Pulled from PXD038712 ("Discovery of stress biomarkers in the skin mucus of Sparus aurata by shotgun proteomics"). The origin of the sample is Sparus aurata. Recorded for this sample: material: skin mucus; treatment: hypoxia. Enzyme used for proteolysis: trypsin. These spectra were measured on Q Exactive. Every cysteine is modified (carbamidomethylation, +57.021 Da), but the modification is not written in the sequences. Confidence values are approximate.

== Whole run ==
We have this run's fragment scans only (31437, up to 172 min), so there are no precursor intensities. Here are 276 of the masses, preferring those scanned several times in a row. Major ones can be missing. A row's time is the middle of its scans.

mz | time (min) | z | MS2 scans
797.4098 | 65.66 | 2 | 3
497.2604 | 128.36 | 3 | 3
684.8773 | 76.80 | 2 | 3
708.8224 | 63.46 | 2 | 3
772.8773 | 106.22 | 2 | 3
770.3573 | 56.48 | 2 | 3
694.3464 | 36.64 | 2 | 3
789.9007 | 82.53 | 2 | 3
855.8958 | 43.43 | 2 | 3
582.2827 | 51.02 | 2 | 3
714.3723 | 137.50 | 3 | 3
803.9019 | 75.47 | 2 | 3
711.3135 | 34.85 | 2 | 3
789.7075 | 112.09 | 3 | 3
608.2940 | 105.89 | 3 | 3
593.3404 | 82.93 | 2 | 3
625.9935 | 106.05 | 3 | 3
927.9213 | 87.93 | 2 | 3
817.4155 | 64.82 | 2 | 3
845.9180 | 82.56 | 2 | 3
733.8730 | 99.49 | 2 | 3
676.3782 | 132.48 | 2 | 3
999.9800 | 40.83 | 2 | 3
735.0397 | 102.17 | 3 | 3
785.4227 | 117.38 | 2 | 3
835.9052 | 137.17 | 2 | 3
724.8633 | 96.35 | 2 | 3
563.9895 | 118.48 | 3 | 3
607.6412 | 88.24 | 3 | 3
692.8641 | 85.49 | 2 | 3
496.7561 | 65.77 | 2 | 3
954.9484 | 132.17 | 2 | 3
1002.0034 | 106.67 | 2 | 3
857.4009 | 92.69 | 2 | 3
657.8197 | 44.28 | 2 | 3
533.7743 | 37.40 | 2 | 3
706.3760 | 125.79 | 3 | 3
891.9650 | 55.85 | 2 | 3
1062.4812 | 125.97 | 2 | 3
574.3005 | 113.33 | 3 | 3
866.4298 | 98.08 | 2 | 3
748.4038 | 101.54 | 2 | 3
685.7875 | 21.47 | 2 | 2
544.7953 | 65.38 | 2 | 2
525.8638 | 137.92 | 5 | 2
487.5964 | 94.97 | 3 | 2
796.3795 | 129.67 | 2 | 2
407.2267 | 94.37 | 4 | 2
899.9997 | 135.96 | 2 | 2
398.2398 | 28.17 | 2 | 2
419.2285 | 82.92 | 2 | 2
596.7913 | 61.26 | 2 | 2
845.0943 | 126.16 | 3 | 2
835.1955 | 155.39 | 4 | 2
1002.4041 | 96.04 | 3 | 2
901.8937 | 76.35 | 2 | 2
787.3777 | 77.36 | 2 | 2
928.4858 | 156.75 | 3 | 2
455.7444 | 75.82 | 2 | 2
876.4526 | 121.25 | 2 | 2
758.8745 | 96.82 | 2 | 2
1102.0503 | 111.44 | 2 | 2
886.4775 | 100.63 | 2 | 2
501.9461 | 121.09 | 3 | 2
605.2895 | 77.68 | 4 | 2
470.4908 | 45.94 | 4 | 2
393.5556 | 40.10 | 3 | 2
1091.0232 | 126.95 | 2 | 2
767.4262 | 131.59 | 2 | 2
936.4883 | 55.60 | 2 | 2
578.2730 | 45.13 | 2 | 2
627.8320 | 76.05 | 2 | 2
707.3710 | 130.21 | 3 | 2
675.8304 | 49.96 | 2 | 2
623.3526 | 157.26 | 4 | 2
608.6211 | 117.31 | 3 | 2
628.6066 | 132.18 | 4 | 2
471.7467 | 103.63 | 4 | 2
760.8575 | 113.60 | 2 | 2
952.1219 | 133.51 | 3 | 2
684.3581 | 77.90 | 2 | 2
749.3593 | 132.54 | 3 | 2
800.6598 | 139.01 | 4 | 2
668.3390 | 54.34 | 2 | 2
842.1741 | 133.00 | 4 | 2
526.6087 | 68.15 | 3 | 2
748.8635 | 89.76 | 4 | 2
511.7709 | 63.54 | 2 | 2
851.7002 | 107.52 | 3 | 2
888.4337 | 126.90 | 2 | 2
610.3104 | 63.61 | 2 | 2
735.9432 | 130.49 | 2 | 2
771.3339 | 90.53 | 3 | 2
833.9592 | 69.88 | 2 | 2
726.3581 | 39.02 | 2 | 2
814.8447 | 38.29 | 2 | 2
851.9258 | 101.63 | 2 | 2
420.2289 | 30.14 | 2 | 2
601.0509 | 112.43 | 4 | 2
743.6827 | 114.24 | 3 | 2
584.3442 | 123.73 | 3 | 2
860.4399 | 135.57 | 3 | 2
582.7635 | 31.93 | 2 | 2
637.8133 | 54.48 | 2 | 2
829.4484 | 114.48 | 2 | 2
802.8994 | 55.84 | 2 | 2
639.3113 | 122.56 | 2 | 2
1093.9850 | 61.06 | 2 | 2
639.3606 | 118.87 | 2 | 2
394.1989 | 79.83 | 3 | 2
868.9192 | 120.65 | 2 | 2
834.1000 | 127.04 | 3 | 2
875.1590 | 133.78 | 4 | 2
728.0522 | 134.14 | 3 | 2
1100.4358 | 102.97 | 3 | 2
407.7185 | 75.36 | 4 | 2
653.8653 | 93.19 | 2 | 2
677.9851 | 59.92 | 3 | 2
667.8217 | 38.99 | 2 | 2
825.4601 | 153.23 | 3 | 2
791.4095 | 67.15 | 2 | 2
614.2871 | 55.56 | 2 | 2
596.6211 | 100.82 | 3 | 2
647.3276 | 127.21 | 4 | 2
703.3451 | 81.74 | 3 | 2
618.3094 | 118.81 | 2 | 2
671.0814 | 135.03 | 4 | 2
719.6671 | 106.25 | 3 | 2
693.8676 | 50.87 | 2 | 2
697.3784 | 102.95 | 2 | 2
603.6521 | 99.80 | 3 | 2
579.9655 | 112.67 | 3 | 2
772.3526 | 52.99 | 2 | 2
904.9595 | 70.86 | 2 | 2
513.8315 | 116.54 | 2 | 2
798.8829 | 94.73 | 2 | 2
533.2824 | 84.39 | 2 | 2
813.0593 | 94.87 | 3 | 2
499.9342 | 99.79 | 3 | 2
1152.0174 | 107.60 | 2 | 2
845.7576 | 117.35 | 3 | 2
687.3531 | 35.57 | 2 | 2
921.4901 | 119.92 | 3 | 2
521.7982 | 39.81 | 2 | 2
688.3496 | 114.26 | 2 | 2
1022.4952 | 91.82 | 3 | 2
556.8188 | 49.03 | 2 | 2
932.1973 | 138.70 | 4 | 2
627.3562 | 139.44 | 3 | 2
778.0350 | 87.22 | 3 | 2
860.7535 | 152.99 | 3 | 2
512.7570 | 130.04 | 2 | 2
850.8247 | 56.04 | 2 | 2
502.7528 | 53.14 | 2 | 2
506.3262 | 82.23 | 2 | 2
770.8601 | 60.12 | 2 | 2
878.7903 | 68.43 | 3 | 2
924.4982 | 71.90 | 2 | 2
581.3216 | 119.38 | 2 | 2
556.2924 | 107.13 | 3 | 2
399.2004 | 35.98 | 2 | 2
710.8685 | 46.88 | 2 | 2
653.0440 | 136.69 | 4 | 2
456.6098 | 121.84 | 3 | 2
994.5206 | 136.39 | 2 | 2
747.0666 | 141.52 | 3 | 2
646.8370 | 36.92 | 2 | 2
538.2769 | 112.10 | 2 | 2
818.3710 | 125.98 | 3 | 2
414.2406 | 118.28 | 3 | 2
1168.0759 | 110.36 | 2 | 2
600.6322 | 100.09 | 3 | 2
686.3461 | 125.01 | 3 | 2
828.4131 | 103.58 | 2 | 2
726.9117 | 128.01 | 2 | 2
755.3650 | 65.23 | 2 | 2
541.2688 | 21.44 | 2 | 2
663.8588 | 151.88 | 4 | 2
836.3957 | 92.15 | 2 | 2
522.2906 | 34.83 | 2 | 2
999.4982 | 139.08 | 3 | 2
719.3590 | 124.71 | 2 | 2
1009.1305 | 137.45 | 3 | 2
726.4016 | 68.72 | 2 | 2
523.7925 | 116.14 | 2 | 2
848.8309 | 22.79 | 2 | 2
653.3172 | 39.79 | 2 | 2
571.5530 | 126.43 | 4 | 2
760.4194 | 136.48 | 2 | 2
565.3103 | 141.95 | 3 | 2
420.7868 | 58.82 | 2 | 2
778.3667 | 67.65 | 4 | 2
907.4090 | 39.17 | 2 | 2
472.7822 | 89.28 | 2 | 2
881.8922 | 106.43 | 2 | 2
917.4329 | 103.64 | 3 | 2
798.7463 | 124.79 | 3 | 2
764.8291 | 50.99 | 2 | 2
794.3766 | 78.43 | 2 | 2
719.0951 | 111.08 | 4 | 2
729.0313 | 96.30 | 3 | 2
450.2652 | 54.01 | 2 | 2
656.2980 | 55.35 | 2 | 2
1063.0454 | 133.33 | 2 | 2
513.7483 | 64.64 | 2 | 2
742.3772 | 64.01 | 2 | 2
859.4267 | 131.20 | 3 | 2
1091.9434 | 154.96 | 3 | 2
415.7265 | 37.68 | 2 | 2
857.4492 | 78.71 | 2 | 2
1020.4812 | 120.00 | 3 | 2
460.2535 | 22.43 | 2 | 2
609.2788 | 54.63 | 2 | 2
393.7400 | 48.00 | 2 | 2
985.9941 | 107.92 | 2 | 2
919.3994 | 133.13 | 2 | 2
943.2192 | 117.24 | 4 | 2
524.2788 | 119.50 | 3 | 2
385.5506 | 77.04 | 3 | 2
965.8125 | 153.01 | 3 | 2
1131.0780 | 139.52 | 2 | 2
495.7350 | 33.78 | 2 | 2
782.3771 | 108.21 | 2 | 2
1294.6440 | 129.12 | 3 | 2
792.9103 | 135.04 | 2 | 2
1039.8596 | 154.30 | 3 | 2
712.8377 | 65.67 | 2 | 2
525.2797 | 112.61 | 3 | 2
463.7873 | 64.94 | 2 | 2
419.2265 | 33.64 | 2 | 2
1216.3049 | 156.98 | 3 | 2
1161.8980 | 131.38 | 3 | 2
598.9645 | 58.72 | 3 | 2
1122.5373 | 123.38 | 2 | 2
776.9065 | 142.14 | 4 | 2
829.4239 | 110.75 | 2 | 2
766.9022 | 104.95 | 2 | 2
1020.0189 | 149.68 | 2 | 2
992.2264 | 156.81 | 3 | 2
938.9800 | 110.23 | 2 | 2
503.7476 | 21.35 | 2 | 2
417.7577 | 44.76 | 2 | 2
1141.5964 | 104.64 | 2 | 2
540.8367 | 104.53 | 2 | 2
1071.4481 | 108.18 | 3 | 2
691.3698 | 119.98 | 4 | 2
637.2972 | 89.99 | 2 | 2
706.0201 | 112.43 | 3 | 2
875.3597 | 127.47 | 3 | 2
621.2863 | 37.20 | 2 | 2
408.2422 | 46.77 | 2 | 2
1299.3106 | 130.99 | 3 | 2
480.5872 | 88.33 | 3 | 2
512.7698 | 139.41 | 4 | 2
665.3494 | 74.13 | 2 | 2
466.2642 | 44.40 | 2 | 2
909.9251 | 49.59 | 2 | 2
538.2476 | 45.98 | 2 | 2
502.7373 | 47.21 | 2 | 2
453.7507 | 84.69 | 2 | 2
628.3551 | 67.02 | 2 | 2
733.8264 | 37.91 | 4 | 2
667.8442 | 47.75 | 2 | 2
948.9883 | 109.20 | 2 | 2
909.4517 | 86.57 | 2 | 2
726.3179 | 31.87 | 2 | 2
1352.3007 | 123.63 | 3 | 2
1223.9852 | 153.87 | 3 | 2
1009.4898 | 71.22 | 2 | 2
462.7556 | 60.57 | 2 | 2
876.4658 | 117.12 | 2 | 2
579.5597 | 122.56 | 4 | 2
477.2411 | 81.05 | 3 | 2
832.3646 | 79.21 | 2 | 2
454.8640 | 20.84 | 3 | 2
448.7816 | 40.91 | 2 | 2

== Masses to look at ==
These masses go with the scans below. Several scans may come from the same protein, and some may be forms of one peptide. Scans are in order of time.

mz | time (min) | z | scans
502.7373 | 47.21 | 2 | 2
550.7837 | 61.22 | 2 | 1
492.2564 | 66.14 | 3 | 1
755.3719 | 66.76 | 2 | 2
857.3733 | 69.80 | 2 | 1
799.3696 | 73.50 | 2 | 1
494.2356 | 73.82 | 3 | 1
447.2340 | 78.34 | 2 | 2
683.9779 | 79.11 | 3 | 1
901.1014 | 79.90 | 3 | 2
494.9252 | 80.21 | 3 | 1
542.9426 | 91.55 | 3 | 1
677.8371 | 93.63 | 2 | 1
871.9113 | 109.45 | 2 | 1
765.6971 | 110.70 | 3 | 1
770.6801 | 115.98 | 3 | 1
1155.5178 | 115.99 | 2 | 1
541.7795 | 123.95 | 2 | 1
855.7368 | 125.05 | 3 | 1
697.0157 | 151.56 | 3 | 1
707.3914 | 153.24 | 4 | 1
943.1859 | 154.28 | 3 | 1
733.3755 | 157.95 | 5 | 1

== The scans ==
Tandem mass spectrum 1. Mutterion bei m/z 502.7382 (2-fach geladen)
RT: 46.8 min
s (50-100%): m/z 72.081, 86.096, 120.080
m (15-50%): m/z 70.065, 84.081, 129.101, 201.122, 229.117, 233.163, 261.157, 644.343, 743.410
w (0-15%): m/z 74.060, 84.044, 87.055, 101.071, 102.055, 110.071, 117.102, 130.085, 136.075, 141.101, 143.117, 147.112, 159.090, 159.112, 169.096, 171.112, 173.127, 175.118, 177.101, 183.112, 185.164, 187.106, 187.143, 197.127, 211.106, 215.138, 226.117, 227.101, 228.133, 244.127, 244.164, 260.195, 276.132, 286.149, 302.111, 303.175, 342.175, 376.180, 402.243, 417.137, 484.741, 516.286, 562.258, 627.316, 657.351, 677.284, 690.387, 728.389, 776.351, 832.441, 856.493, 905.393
Top hit: VEVDWDNK, 0.99
From: Plastin-3 (LOC115568982, A0A671WPF7)
What each peak is:
- imm. V, 72.081
- a2, 201.122
- b2, 229.117
- y2, 261.157
- y1-H2O, 129.101
- imm. K-NH3, 84.081
- y6, 776.351
- y1, 147.112
- imm. E, 102.055
- y4, 562.258
- y5, 677.284
- imm. W, 159.090
- imm. E-H2O, 84.044
- y3, 376.180
- y1-NH3, 130.085
- y7, 905.393
- b2-H2O, 211.106
- imm. N, 87.055
- y2-NH3, 244.127
- int. DWD, 417.137
Looks chimeric with: FLVQNVQR, 2+, precursor 502.29. Ions: y1 175.118, y2 303.175, y3 402.243, y4 516.286, y5 644.343, y6 743.410, y7 856.493

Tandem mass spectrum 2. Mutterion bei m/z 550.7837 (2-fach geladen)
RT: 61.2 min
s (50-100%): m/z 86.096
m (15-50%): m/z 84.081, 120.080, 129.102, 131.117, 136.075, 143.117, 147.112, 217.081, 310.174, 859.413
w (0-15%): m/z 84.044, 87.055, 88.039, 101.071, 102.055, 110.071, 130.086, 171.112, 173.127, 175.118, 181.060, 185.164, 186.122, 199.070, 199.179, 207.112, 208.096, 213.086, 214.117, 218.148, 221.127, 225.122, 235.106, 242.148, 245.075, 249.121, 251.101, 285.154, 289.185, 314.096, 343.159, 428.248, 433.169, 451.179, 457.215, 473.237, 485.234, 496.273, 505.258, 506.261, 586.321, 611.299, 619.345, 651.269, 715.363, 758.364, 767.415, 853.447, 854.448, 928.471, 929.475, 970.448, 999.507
Top hit: LQTFDSVYK, 0.99
From: Proteasome inhibitor PI31 subunit (psmf1, A0A671WCL8)
What each peak is:
- imm. L/I, 86.096
- y1-H2O, 129.102
- y1, 147.112
- imm. K-NH3, 84.081
- y2, 310.174
- y7, 859.413
- imm. Y, 136.075
- imm. F, 120.080
- b2, 242.148
- y1-NH3, 130.086
- b2-NH3, 225.122
- imm. Q-NH3, 84.044
- imm. Q, 101.071
- imm. D, 88.039
- y4, 496.273
- y6, 758.364
- y5, 611.299
- y8-H2O^2, 485.234
- b4-NH3, 473.237
- y8-NH3, 970.448
- int. TFDS, 451.179
- int. TF-CO, 221.127
- int. TF, 249.121
Looks chimeric with: VANVELYYK, 2+, precursor 549.79. Ions: b2 171.112, b3 285.154, y4 586.321, y5 715.363, y7 928.471, y8 999.507

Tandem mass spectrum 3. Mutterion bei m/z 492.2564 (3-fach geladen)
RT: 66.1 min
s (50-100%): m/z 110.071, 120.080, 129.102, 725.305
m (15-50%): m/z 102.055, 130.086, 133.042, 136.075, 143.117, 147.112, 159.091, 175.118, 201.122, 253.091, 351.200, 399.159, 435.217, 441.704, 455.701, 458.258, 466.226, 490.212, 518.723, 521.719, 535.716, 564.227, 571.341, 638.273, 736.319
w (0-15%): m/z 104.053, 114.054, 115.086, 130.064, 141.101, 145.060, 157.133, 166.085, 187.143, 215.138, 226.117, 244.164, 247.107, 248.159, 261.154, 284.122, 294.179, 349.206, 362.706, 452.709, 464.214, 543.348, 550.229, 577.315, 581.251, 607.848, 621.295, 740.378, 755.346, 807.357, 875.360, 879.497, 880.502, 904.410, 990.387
Top hit: KSELLPADWSSNK, 0.99
From: Proteasome inhibitor PI31 subunit (psmf1, A0A671WCL8)
What each peak is:
- y1-H2O, 129.102
- y1, 147.112
- b5, 571.341
- imm. E, 102.055
- y1-NH3, 130.086
- imm. W, 159.091
- b4, 458.258
- y4, 435.217
- y6, 736.319
- y8^2, 452.709
- y7, 807.357
- y5, 621.295
- y2, 261.154
- a5, 543.348
- y3-NH3^2, 166.085
- y8, 904.410

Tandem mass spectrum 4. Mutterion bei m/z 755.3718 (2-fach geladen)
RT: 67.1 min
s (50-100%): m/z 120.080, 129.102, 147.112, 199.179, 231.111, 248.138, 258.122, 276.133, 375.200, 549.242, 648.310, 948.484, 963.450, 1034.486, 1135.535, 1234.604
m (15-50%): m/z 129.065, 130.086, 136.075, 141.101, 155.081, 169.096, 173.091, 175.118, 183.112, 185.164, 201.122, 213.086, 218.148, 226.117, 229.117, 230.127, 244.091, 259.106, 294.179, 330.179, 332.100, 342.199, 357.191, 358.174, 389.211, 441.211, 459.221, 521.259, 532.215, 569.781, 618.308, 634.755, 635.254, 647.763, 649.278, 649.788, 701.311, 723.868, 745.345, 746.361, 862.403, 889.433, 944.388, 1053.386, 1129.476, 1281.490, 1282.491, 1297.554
Top hit: QFVTATDVVCGNAK, 0.99
From: Plastin-3 (LOC115568982, A0A671WPF7)
What each peak is:
- a2, 248.138
- y11, 1135.535
- y9, 963.450
- b2, 276.133
- y5, 549.242
- y1-H2O, 129.102
- y10, 1034.486
- y6, 648.310
- y1, 147.112
- y12, 1234.604
- b2-H2O, 258.122
- b3, 375.200
- imm. F, 120.080
- precursor-H2O^2, 746.361
- y8, 862.403
- y2-NH3, 201.122
- y4, 389.211
- b3-NH3, 358.174
- b4-NH3, 459.221
- y1-NH3, 130.086
- b3-H2O, 357.191
- y5-NH3, 532.215
- int. TA, 173.091
- int. CGN, 332.100
- y2, 218.148
- b2-NH3, 259.106
- b7-H2O, 745.345
- int. TA-H2O, 155.081

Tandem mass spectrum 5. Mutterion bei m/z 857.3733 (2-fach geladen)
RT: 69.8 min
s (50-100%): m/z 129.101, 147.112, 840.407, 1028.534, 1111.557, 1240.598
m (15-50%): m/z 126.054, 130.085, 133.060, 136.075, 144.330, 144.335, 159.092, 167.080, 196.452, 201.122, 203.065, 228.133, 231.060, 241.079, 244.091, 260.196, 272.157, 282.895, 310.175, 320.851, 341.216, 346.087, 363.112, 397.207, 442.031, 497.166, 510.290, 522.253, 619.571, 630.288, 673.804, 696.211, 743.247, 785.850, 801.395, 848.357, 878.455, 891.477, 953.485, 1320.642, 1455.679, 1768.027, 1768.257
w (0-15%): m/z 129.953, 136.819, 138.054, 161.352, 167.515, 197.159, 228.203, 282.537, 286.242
Top hit: DDDQEGTINSELSYK, 0.99
From: Uncharacterized LOC115591284 (LOC115591284, A0A671UTC1)
What each peak is:
- y10, 1111.557
- y1-H2O, 129.101
- y1, 147.112
- y11, 1240.598
- y7, 840.407
- imm. Y, 136.075
- b3, 346.087
- y8, 953.485
- b2, 231.060
- y1-NH3, 130.085
- y3, 397.207
- y2, 310.175
- a2, 203.065
- y4, 510.290
- b7-H2O, 743.247
- int. GTI, 272.157

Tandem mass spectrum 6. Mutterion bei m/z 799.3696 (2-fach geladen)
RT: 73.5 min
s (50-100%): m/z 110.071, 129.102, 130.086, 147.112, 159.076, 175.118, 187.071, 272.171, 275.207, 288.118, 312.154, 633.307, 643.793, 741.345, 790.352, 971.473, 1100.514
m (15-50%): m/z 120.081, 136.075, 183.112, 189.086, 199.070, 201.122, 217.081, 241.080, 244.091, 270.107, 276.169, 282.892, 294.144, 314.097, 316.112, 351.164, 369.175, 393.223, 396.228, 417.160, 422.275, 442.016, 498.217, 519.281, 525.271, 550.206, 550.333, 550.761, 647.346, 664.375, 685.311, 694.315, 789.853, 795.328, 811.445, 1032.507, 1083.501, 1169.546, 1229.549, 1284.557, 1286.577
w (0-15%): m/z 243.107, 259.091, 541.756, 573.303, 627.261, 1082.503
Top hit: no reliable match

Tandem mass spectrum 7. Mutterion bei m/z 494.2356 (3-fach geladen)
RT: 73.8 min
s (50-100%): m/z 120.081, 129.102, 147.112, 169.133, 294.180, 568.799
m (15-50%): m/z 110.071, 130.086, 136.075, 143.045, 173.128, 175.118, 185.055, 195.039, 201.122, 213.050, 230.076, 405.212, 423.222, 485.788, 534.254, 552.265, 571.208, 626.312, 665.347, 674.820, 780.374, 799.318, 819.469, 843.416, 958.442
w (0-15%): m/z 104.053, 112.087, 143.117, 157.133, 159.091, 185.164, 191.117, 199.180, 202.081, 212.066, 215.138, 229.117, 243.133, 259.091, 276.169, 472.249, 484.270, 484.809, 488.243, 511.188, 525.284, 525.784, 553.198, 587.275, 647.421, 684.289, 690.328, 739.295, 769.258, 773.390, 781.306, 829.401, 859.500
Top hit: DNDSRIDLEEFK, 0.99
From: Plastin-3 (LOC115568982, A0A671WPF7)
What each peak is:
- y1-H2O, 129.102
- imm. F, 120.081
- y1, 147.112
- y2, 294.180
- y9^2, 568.799
- y1-NH3, 130.086
- y10^2, 626.312
- y3-H2O, 405.212
- y4, 552.265
- int. ID-CO, 201.122
- y5, 665.347
- b7-NH3, 799.318
- y4-H2O, 534.254
- y3, 423.222
- b2, 230.076
- b5-NH3, 571.208
- b2-NH3, 213.050
- y6, 780.374
- y11-NH3^2, 674.820
- a2, 202.081
- int. DSRI, 472.249
- b2-H2O, 212.066
- int. ID, 229.117
- int. EE, 259.091
- y2-H2O, 276.169
- int. LE-CO, 215.138
- y8^2 13C, 525.784
- y8^2, 525.284
- b6-NH3, 684.289
- int. LE, 243.133
- imm. R-NH3, 112.087

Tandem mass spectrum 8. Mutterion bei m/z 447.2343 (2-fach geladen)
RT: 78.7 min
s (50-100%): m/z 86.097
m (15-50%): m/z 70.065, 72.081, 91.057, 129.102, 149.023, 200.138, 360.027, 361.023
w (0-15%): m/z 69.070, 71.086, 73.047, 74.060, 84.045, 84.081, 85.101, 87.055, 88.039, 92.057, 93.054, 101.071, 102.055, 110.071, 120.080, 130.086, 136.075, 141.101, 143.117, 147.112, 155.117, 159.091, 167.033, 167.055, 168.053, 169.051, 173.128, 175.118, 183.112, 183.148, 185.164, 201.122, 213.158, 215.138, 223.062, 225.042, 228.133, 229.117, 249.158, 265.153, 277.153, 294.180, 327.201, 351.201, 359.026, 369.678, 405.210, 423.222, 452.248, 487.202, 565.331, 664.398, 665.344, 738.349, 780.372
Against scan 7, this peptide measures about 587.23 Da lighter. The peaks in common include that scan's y1, y2, y3, y5 and y6.
Top hit: IDLEEFK, 0.98
From: Plastin-3 (LOC115568982, A0A671WPF7)
What each peak is:
- imm. L/I, 86.097
- y1-H2O, 129.102
- imm. F, 120.080
- imm. K-NH3, 84.081
- y1, 147.112
- y2, 294.180
- imm. D, 88.039
- a2, 201.122
- y6, 780.372
- y1-NH3, 130.086
- b2, 229.117
- imm. E-H2O, 84.045
- imm. E, 102.055
- y5, 665.344
- y2-NH3, 277.153
- y3-H2O, 405.210
- y3, 423.222
- int. DLEE, 487.202

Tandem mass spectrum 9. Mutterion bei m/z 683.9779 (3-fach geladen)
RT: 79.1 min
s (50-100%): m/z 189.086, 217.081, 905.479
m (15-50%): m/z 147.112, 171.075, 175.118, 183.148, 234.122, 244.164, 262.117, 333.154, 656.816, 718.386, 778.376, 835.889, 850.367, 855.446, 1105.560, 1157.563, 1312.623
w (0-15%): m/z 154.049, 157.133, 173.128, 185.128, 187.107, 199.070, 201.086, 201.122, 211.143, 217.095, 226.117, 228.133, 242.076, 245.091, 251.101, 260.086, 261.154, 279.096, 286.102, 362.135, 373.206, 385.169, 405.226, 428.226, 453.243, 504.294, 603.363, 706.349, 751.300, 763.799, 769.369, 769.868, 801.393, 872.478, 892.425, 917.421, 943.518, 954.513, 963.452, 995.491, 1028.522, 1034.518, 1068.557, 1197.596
Top hit: SEYDGSVDENVHDVVVMR, 0.99
From: Uncharacterized LOC115591284 (LOC115591284, A0A671UTC1)
What each peak is:
- a2, 189.086
- b2, 217.081
- y7, 855.446
- y14^2, 778.376
- y15^2, 835.889
- y1, 175.118
- y6, 718.386
- y11, 1312.623
- y11^2, 656.816
- y5, 603.363
- y16^2, 917.421
- y12^2, 706.349
- y4, 504.294
- y8, 954.513
- y3, 405.226
- y9, 1068.557
- y14-NH3^2, 769.868
- y7^2, 428.226
- b3-H2O, 362.135
- int. DGS-H2O, 242.076
- b2-H2O, 199.070
- int. DGS, 260.086
- y10, 1197.596
- y14-H2O^2, 769.369

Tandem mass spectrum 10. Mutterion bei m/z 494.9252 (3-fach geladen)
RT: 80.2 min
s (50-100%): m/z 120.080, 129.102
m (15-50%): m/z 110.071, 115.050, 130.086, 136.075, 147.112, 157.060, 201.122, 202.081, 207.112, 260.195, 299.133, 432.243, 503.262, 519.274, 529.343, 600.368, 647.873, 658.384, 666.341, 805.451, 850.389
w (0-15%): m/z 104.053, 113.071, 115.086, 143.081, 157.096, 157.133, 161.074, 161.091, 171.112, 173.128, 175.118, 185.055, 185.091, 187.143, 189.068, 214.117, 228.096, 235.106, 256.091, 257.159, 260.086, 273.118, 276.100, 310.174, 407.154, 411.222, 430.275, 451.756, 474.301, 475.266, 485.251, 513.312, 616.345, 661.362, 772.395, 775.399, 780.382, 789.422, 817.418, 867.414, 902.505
Top hit: KVGMSISNFSGDIK, 0.99
From: Plastin-3 (LOC115568982, A0A671WPF7)
What each peak is:
- imm. F, 120.080
- y1-H2O, 129.102
- y2, 260.195
- y5, 519.274
- y1, 147.112
- b5, 503.262
- y1-NH3, 130.086
- y6, 666.341
- y4, 432.243
- y8-NH3, 850.389
- b6, 616.345
- int. SGD, 260.086
- b5-H2O, 485.251
- y7, 780.382
- a8, 789.422
- b8, 817.418
- y8, 867.414
- int. GMS, 276.100
- a5, 475.266
- int. FSGD, 407.154
- imm. M, 104.053

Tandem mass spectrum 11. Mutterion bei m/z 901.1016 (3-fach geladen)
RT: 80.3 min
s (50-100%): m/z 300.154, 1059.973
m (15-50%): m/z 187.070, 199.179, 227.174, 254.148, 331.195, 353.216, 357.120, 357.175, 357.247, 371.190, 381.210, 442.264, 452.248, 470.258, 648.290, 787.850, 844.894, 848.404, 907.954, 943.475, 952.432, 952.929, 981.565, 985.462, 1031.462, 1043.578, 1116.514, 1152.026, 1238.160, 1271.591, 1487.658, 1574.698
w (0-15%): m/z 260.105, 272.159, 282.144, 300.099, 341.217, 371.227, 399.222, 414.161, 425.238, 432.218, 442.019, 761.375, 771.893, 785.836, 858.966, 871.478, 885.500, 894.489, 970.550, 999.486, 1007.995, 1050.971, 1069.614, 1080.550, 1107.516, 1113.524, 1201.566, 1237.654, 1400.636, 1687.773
Top hit: EGIVAIGGTSEISSEGTQHSISEQER, 0.99
From: Plastin-3 (LOC115568982, A0A671WPF7)
What each peak is:
- y20^2, 1059.973
- b3, 300.154
- b5, 470.258
- y21^2, 1116.514
- y14, 1574.698
- y7, 848.404
- b2, 187.070
- y22^2, 1152.026
- y19^2, 1031.462
- y5, 648.290
- y8, 985.462
- y11, 1271.591
- a5, 442.264
- b4-H2O, 381.210
- y17^2 13C, 952.929
- b5-H2O, 452.248
- y13, 1487.658
- y14^2, 787.850
- y17^2, 952.432
- b4, 399.222
- a3, 272.159
- y20-H2O^2, 1050.971
- y6, 761.375
- y23^2, 1201.566
- a4, 371.227
- b3-H2O, 282.144
- y15, 1687.773
- y12, 1400.636
- y21-H2O^2, 1107.516
- int. GIVA, 341.217
- y3, 432.218
- y9, 1113.524

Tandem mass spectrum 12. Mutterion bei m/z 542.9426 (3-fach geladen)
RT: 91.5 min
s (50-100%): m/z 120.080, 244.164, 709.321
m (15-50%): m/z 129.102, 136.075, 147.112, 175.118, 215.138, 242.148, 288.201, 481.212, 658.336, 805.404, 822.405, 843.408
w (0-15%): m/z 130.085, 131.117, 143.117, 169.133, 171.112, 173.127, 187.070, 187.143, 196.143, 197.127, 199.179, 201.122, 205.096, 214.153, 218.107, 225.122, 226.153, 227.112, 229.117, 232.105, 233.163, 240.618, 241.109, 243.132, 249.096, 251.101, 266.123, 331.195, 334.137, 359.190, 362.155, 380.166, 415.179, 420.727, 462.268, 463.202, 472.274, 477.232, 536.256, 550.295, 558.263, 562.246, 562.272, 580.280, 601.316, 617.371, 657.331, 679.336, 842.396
Top hit: HQNTVELFGEIDPK, 0.99
From: Prostaglandin E synthase 3 (PTGES3, A0A671XR36)
What each peak is:
- y2, 244.164
- imm. F, 120.080
- b6, 709.321
- y6, 658.336
- y1-H2O, 129.102
- b4, 481.212
- y7, 805.404
- y1, 147.112
- b7, 822.405
- int. EL-CO, 215.138
- int. TV, 201.122
- b4-H2O, 463.202
- b5, 580.280
- b2, 266.123
- int. TV-CO, 173.127
- y2-H2O, 226.153
- y1-NH3, 130.085
- int. EL, 243.132
- int. FGE, 334.137
- int. GE, 187.070
- int. EL-H2O, 225.122
- y4, 472.274
- b4^2, 241.109
- y3, 359.190
- b3, 380.166
- int. VE, 229.117
- int. FG, 205.096
- b5-H2O, 562.272
- b4-H2O^2, 232.105
- y5, 601.316
- b2-NH3, 249.096
- int. GEID, 415.179
- b3-H2O, 362.155

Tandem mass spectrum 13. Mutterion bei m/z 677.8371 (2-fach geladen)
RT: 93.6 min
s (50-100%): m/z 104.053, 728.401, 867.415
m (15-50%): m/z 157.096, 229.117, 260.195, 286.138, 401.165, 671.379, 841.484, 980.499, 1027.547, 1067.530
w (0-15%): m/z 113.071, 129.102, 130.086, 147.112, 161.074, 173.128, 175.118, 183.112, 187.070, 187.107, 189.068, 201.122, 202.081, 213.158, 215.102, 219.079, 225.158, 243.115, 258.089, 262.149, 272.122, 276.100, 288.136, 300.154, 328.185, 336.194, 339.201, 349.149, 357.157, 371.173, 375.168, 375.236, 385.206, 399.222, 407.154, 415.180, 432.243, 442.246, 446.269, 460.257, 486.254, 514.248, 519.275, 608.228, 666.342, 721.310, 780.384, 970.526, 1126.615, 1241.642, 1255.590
Compared with scan 10, the neutral mass is about 128.09 Da lighter. Recurring here: that scan's y1, y2, y4, y5, y6, y7 and y8. Shifted by that mass: that scan's b5 to 375.168 (b4 here).
Top hit: VGMSISNFSGDIK, 0.99
From: Plastin-3 (LOC115568982, A0A671WPF7)
What each peak is:
- imm. M, 104.053
- y8, 867.415
- y10, 1067.530
- y9, 980.499
- int. GDI, 286.138
- y2, 260.195
- b2, 157.096
- y5, 519.275
- y7, 780.384
- b4-H2O, 357.157
- y1, 147.112
- y6, 666.342
- a2, 129.102
- y12, 1255.590
- int. GMS, 276.100
- y4, 432.243
- b4, 375.168
- int. GMS-H2O, 258.089
- b3, 288.136
- int. FSGD, 407.154
- y1-NH3, 130.086
- int. SNF, 349.149
Looks chimeric with: IDVGEIGPQALSR, 2+, precursor 677.87. Ions: y1 175.118, b2 229.117, y2 262.149, b3 328.185, b4 385.206, y4 446.269, b5 514.248, y6 671.379, y7 728.401, y8 841.484, y9 970.526, y10 1027.547, y11 1126.615, y12 1241.642

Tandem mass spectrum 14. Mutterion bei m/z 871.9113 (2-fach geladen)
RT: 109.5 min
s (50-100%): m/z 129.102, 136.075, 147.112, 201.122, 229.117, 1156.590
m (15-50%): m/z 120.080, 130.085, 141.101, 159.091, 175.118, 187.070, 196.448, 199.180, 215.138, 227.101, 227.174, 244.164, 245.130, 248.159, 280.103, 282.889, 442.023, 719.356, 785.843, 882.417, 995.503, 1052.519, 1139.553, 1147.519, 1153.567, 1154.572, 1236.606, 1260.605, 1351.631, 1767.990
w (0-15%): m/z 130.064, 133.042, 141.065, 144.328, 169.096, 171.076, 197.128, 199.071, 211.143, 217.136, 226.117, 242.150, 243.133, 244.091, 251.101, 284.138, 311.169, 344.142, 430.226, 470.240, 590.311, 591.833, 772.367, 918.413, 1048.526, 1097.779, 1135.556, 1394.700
Top hit: VEVDM(+15.99)TGLYENDLTK, 0.99
From: Plastin-3 (LOC115568982, A0A671WPF7)
What each peak is:
- b2, 229.117
- y1-H2O, 129.102
- imm. Y, 136.075
- a2, 201.122
- y1, 147.112
- y9, 1052.519
- y7, 882.417
- y6, 719.356
- y1-NH3, 130.085
- y10 13C, 1154.572
- y2, 248.159
- y10, 1153.567
- y11-CH4SO, 1236.606
- y12-CH4SO, 1351.631
- y8, 995.503
- y10-H2O, 1135.556
- y5, 590.311
- int. EVD, 344.142

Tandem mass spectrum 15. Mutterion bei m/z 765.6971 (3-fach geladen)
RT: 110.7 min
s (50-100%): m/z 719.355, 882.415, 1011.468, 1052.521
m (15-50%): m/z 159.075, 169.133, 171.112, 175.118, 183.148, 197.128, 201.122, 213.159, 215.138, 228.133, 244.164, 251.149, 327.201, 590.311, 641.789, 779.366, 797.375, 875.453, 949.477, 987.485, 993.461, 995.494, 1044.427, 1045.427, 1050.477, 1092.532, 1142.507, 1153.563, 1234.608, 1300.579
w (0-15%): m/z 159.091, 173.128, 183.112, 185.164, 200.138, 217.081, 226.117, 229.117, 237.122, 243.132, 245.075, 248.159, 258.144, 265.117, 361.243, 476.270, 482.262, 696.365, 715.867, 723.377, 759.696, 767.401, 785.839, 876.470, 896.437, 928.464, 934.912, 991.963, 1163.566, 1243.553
Compared with scan 14, this peptide measures about 552.26 Da heavier. Recurring here: scan 14's y2, y5, y6, y7, y8, y9 and y10.
Top hit: EDAPRVEVDMTGLYENDLTK, 0.99
From: Plastin-3 (LOC115568982, A0A671WPF7)
What each peak is:
- y7, 882.415
- b9, 1011.468
- y6, 719.355
- y9, 1052.521
- int. LT-H2O, 197.128
- int. VE-CO, 201.122
- b10, 1142.507
- y5, 590.311
- b12, 1300.579
- b9-H2O, 993.461
- b7-H2O, 779.366
- int. TG, 159.075
- y8, 995.494
- int. GL, 171.112
- b12-H2O^2, 641.789
- int. LT, 215.138
- y10, 1153.563
- b7, 797.375
- y4, 476.270
- y3, 361.243
- precursor-H2O^3, 759.696
- int. PRVEVD, 696.365
- int. VE, 229.117
- a2, 217.081
- b11, 1243.553
- b8, 896.437
- y2, 248.159
- b2, 245.075

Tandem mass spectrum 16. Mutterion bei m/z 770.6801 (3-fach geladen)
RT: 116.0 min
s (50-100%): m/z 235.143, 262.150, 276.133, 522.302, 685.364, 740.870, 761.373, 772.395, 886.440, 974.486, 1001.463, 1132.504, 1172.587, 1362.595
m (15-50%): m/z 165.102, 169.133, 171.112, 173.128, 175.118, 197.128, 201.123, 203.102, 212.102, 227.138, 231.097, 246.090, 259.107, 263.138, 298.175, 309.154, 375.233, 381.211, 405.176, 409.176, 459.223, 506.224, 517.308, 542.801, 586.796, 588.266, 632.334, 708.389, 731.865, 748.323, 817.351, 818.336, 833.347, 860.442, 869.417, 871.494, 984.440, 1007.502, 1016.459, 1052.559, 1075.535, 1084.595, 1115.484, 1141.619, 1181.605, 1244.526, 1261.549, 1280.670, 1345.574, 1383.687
Top hit: FQETNQSLTEMDNSYFLSR, 0.99
From: Uncharacterized LOC115591284 (LOC115591284, A0A671UTC1)
What each peak is:
- y8, 1001.463
- y4, 522.302
- y7, 886.440
- y9, 1132.504
- b2, 276.133
- y5, 685.364
- y6, 772.395
- y11, 1362.595
- y2, 262.150
- y1, 175.118
- int. ET, 231.097
- y10, 1261.549
- y3, 375.233
- b2-NH3, 259.107
- y8-NH3, 984.440
- b7-H2O, 817.351
- int. ET-CO, 203.102
- b6, 748.323
- y7-NH3, 869.417
- y9-NH3, 1115.484
- int. SL, 201.123
- b3, 405.176
- b7-NH3, 818.336
- y11-NH3, 1345.574
- b4, 506.224
- y10-NH3, 1244.526
- int. SL-CO, 173.128

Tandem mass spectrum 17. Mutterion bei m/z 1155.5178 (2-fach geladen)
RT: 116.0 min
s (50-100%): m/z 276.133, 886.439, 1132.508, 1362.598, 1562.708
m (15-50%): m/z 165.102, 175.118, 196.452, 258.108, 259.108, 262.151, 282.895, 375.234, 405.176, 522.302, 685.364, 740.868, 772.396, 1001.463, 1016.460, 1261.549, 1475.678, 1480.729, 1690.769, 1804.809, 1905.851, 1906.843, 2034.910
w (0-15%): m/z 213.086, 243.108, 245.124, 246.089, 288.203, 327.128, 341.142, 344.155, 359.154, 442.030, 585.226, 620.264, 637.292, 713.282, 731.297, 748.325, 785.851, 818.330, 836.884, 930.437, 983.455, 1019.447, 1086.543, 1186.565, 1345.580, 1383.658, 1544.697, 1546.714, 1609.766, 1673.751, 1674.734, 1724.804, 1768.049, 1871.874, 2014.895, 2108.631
Same neutral mass as scan 16, in a different charge state and at about the same time. The peaks in common include that scan's y4, y5, y6, y7, y8, y9, y10 and y11.
Top hit: FQETNQSLTEMDNSYFLSR, 0.99
From: Uncharacterized LOC115591284 (LOC115591284, A0A671UTC1)
What each peak is:
- y11, 1362.598
- y13, 1562.708
- b2, 276.133
- y9, 1132.508
- y7, 886.439
- y10, 1261.549
- y8, 1001.463
- y12, 1475.678
- y4, 522.302
- y2, 262.151
- b3, 405.176
- y3, 375.234
- y14, 1690.769
- y16 13C, 1906.843
- y15, 1804.809
- y1, 175.118
- b2-NH3, 259.108
- y5, 685.364
- y17, 2034.910
- int. QE, 258.108
- y16, 1905.851
- y6, 772.396
- y13-H2O, 1544.697
- int. QET, 359.154
- int. TNQ, 344.155
- int. NQ, 243.108
- b7-NH3, 818.330
- b6-NH3, 731.297
- y2-NH3, 245.124
- b6, 748.325
- int. QET-H2O, 341.142
- y14-NH3, 1673.751
- b8-H2O, 930.437
- b5, 620.264
- y11-NH3, 1345.580
- y14-H2O^2, 836.884
- y8-H2O, 983.455

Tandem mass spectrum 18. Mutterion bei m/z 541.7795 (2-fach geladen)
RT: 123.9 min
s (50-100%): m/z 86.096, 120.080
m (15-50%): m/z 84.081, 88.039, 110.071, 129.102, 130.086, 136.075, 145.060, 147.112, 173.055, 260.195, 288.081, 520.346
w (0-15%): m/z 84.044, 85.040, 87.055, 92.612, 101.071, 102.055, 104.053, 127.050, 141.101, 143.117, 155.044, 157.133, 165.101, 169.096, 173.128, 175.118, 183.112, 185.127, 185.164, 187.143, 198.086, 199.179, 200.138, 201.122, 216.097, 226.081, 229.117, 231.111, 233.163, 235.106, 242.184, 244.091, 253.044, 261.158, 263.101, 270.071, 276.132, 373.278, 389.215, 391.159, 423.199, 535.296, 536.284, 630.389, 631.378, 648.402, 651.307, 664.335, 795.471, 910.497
Top hit: DGDFQFLLK, 0.99
From: Proteasome inhibitor PI31 subunit (psmf1, A0A671WCL8)
What each peak is:
- imm. L/I, 86.096
- imm. F, 120.080
- y1, 147.112
- b2, 173.055
- imm. K-NH3, 84.081
- y1-H2O, 129.102
- a1, 88.039
- y2, 260.195
- y1-NH3, 130.086
- b3, 288.081
- a2, 145.060
- y4, 520.346
- int. FQ, 276.132
- imm. Q-NH3, 84.044
- imm. Q, 101.071
- y6, 795.471
- y5, 648.402
- int. DF-CO, 235.106
- y3, 373.278
- y5-NH3, 631.378
- int. QFL, 389.215
- int. FQF, 423.199
- int. FL, 261.158
- int. DFQ, 391.159
- int. FL-CO, 233.163
- y2-H2O, 242.184
- b3-H2O, 270.071
- y7, 910.497
- int. DF, 263.101
- b2-H2O, 155.044
- int. FQFL, 536.284

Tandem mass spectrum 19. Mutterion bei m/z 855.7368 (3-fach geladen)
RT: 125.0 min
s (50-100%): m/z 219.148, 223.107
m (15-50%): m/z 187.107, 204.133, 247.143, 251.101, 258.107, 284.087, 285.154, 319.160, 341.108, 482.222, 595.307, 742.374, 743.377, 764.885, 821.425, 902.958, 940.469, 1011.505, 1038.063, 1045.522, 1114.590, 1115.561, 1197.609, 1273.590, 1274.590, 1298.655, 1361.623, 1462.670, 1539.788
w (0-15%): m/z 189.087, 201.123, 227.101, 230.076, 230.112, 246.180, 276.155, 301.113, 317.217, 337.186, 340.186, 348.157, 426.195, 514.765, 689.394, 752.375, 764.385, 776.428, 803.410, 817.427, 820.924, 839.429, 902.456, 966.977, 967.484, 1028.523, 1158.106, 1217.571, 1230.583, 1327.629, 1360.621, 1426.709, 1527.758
Top hit: GNEGFQEYLTQTSVAHLEEDAVK, 0.98
From: Uncharacterized LOC115591284 (LOC115591284, A0A671UTC1)
What each peak is:
- y9, 1011.505
- b4-NH3, 341.108
- y16^2 13C, 902.958
- y14^2 13C, 764.885
- y8, 940.469
- y11, 1197.609
- b3-NH3, 284.087
- y15^2 13C, 821.425
- y12, 1298.655
- y16^2, 902.456
- y15^2, 820.924
- y14, 1527.758
- y17^2 13C, 967.484
- y14^2, 764.385
- y7, 803.410
- y3, 317.217
- y13, 1426.709
- b3, 301.113
- y2, 246.180
- y17^2, 966.977

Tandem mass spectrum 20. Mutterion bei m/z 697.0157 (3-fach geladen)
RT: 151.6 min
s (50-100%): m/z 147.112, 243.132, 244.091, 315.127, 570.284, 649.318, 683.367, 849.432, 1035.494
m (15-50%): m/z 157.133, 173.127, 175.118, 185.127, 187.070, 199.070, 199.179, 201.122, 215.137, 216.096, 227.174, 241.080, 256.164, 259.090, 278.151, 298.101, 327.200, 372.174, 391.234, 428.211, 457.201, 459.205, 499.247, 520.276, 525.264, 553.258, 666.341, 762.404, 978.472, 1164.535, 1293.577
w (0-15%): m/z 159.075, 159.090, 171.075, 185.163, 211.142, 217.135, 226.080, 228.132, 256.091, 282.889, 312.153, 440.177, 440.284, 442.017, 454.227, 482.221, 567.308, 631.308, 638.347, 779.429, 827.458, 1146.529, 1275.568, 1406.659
Top hit: NEAIAALLEEGESLEELMK, 0.99
From: Plastin-3 (LOC115568982, A0A671WPF7)
What each peak is:
- y9, 1035.494
- b3, 315.127
- b2, 244.091
- y7, 849.432
- b6, 570.284
- y5, 649.318
- b7, 683.367
- int. LE, 243.132
- y1, 147.112
- b7-NH3, 666.341
- b6-NH3, 553.258
- y10, 1164.535
- y2, 278.151
- int. AIA, 256.164
- y4, 520.276
- int. EE, 259.090
- y6, 762.404
- y11, 1293.577
- y3, 391.234
- b4, 428.211
- int. LEE, 372.174
- int. EG, 187.070
- int. EE-H2O, 241.080
- a2, 216.096
- b3-NH3, 298.101
- int. SL, 201.122
- int. LE-CO, 215.137
- b5, 499.247
- int. SL-CO, 173.127
- y8, 978.472
- int. AI-CO, 157.133
- int. ESLE, 459.205
- int. AI, 185.127
- int. AIAA, 327.200
- int. LL-CO, 199.179
- int. LL, 227.174
- b2-H2O, 226.080
- b5-NH3, 482.221
- y12, 1406.659
- y5-H2O, 631.308
- y11-H2O, 1275.568
- int. EG-CO, 159.075
- y10-H2O, 1146.529
- b8-NH3, 779.429

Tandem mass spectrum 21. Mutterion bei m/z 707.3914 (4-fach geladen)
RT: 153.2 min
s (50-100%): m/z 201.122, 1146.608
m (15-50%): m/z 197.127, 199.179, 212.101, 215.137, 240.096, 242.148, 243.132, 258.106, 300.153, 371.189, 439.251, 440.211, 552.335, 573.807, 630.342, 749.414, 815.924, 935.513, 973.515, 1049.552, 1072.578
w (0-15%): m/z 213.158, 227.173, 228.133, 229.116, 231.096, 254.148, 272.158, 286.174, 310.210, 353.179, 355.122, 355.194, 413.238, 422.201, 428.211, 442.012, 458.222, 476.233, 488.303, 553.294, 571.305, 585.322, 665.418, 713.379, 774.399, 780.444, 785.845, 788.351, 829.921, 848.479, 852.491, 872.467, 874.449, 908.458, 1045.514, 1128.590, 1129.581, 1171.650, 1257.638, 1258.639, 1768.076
Top hit: SISTSIPVLELIDALQPNSVNFELVK, 0.90
From: Plastin-3 (LOC115568982, A0A671WPF7)
What each peak is:
- y10, 1146.608
- b2, 201.122
- int. IDA, 300.153
- y10^2, 573.807
- y6, 749.414
- int. PVLE, 439.251
- int. PVLEL, 552.335
- b4-H2O, 371.189
- y8, 935.513
- y9, 1049.552
- b6-H2O, 571.305
- y7, 848.479
- int. LIDA, 413.238
- y10-NH3, 1129.581
- y11-NH3 13C, 1258.639
- y10-H2O, 1128.590
- y11-NH3, 1257.638
- b5-H2O, 458.222
- y4, 488.303
- b5, 476.233
- int. IPV, 310.210
- int. PVLELI, 665.418
- int. DALQ, 428.211

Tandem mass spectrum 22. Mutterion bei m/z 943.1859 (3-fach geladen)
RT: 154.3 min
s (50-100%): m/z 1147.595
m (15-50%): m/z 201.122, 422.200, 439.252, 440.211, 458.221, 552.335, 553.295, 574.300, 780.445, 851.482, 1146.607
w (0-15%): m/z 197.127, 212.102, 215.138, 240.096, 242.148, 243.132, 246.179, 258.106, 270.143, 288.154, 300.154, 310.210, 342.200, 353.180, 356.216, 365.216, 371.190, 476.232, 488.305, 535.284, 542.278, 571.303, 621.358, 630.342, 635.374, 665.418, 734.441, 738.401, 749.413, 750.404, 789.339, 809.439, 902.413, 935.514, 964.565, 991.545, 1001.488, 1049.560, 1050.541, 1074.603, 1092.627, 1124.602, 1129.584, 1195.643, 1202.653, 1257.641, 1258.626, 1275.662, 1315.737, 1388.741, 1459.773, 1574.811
Relative to scan 21, this peptide measures about 1.00 Da heavier. The peaks in common include scan 21's b2, b5, y4, y6 and y8. Moved by the same mass, divided by the ion's charge: scan 21's y9 to 1050.541, y10 to 1147.595, y10^2 to 574.300.
Top hit: SISTSIPVLELIDALQPN(+0.98)SVNFELVK, 0.98
From: Plastin-3 (LOC115568982, A0A671WPF7)
What each peak is:
- y10, 1147.595
- int. PVLEL, 552.335
- int. PVLE, 439.252
- b2, 201.122
- b5-H2O, 458.221
- y10^2, 574.300
- y11-NH3, 1258.626
- y8, 935.514
- int. PVLELI, 665.418
- int. IPV, 310.210
- b4-H2O, 371.190
- y6, 749.413
- int. PV, 197.127
- b3-H2O, 270.143
- b6-H2O, 571.303
- y9, 1050.541
- y11-H2O, 1257.641
- int. IDA, 300.154
- int. LQ, 242.148
- y14, 1574.811
- int. LE, 243.132
- y12, 1388.741
- y2, 246.179
- b3, 288.154
- y5, 635.374
- y11, 1275.662
- y10-H2O, 1129.584
- int. VLE, 342.200
- b5, 476.232
- y4, 488.305
- y13, 1459.773
- int. LEL, 356.216
- int. LE-CO, 215.138

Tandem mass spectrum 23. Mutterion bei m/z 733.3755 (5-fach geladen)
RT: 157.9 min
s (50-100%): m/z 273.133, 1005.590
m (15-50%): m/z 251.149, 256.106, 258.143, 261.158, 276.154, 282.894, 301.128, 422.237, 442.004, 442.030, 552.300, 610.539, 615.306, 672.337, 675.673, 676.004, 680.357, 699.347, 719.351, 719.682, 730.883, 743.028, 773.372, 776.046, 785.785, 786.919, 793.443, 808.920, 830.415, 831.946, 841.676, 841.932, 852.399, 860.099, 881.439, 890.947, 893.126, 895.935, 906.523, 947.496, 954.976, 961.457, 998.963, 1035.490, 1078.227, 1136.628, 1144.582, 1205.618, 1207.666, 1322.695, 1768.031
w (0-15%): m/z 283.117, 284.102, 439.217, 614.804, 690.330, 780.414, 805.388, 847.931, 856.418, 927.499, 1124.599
Top hit: NWMNSLGVRPNVHHIYGDLHDAMVILQLYEK, 0.90
From: Plastin-3 (LOC115568982, A0A671WPF7)
What each peak is:
- a2, 273.133
- y8, 1005.590
- y6, 793.443
- y7, 906.523
- b2, 301.128
- y11, 1322.695
- y9, 1136.628
- y4, 552.300
- y2, 276.154
- y13^2, 786.919
- y5, 680.357
- y2-H2O, 258.143
- y10, 1207.666
- y3, 439.217
- b2-NH3, 284.102
- b2-H2O, 283.117

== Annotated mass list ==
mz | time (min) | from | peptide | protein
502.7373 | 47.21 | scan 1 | VEVDWDNK | Plastin-3 (A0A671WPF7)
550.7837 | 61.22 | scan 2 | LQTFDSVYK | psmf1
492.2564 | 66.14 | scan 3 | KSELLPADWSSNK | psmf1
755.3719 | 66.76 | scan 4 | QFVTATDVVCGNAK | Plastin-3 (A0A671WPF7)
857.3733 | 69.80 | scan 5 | DDDQEGTINSELSYK | Uncharacterized LOC115591284 (A0A671UTC1)
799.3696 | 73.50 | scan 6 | unlabelled | -
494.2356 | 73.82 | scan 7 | DNDSRIDLEEFK | Plastin-3 (A0A671WPF7)
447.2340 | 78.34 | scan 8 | IDLEEFK | Plastin-3 (A0A671WPF7)
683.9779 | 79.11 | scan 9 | SEYDGSVDENVHDVVVMR | Uncharacterized LOC115591284 (A0A671UTC1)
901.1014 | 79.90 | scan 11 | EGIVAIGGTSEISSEGTQHSISEQER | Plastin-3 (A0A671WPF7)
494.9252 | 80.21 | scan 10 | KVGMSISNFSGDIK | Plastin-3 (A0A671WPF7)
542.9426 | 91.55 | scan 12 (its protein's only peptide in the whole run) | HQNTVELFGEIDPK | PTGES3 (rests on one peptide)
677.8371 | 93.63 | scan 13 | VGMSISNFSGDIK | Plastin-3 (A0A671WPF7)
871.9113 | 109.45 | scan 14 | VEVDM(+15.99)TGLYENDLTK | Plastin-3 (A0A671WPF7)
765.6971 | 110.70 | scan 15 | EDAPRVEVDMTGLYENDLTK | Plastin-3 (A0A671WPF7)
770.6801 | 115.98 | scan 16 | FQETNQSLTEMDNSYFLSR | Uncharacterized LOC115591284 (A0A671UTC1)
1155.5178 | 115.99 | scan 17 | FQETNQSLTEMDNSYFLSR | Uncharacterized LOC115591284 (A0A671UTC1)
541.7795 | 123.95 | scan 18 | DGDFQFLLK | psmf1
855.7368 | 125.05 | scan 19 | GNEGFQEYLTQTSVAHLEEDAVK | Uncharacterized LOC115591284 (A0A671UTC1)
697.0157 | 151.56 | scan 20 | NEAIAALLEEGESLEELMK | Plastin-3 (A0A671WPF7)
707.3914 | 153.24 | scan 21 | SISTSIPVLELIDALQPNSVNFELVK | Plastin-3 (A0A671WPF7)
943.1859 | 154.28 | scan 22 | SISTSIPVLELIDALQPN(+0.98)SVNFELVK | Plastin-3 (A0A671WPF7)
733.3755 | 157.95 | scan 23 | NWMNSLGVRPNVHHIYGDLHDAMVILQLYEK | Plastin-3 (A0A671WPF7)

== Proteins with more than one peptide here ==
- Scans 1, 4, 7, 8, 10, 11, 13, 14, 15, 20, 21, 22 and 23: 12 peptides of Plastin-3 (LOC115568982, A0A671WPF7). These scans cover residues 45-56, 79-104, 226-244, 261-274, 300-319, 335-348, 386-416, 419-426 and 530-555 of its 612 residues.
- Scans 2, 3 and 18: 3 peptides of Proteasome inhibitor PI31 subunit (psmf1, A0A671WCL8). These scans cover residues 50-62, 73-81 and 117-125 of its 276 residues.
- Scans 5, 9, 16, 17 and 19: 4 peptides of Uncharacterized LOC115591284 (LOC115591284, A0A671UTC1). These scans cover residues 170-184, 260-277, 847-865 and 1510-1532 of its 2029 residues.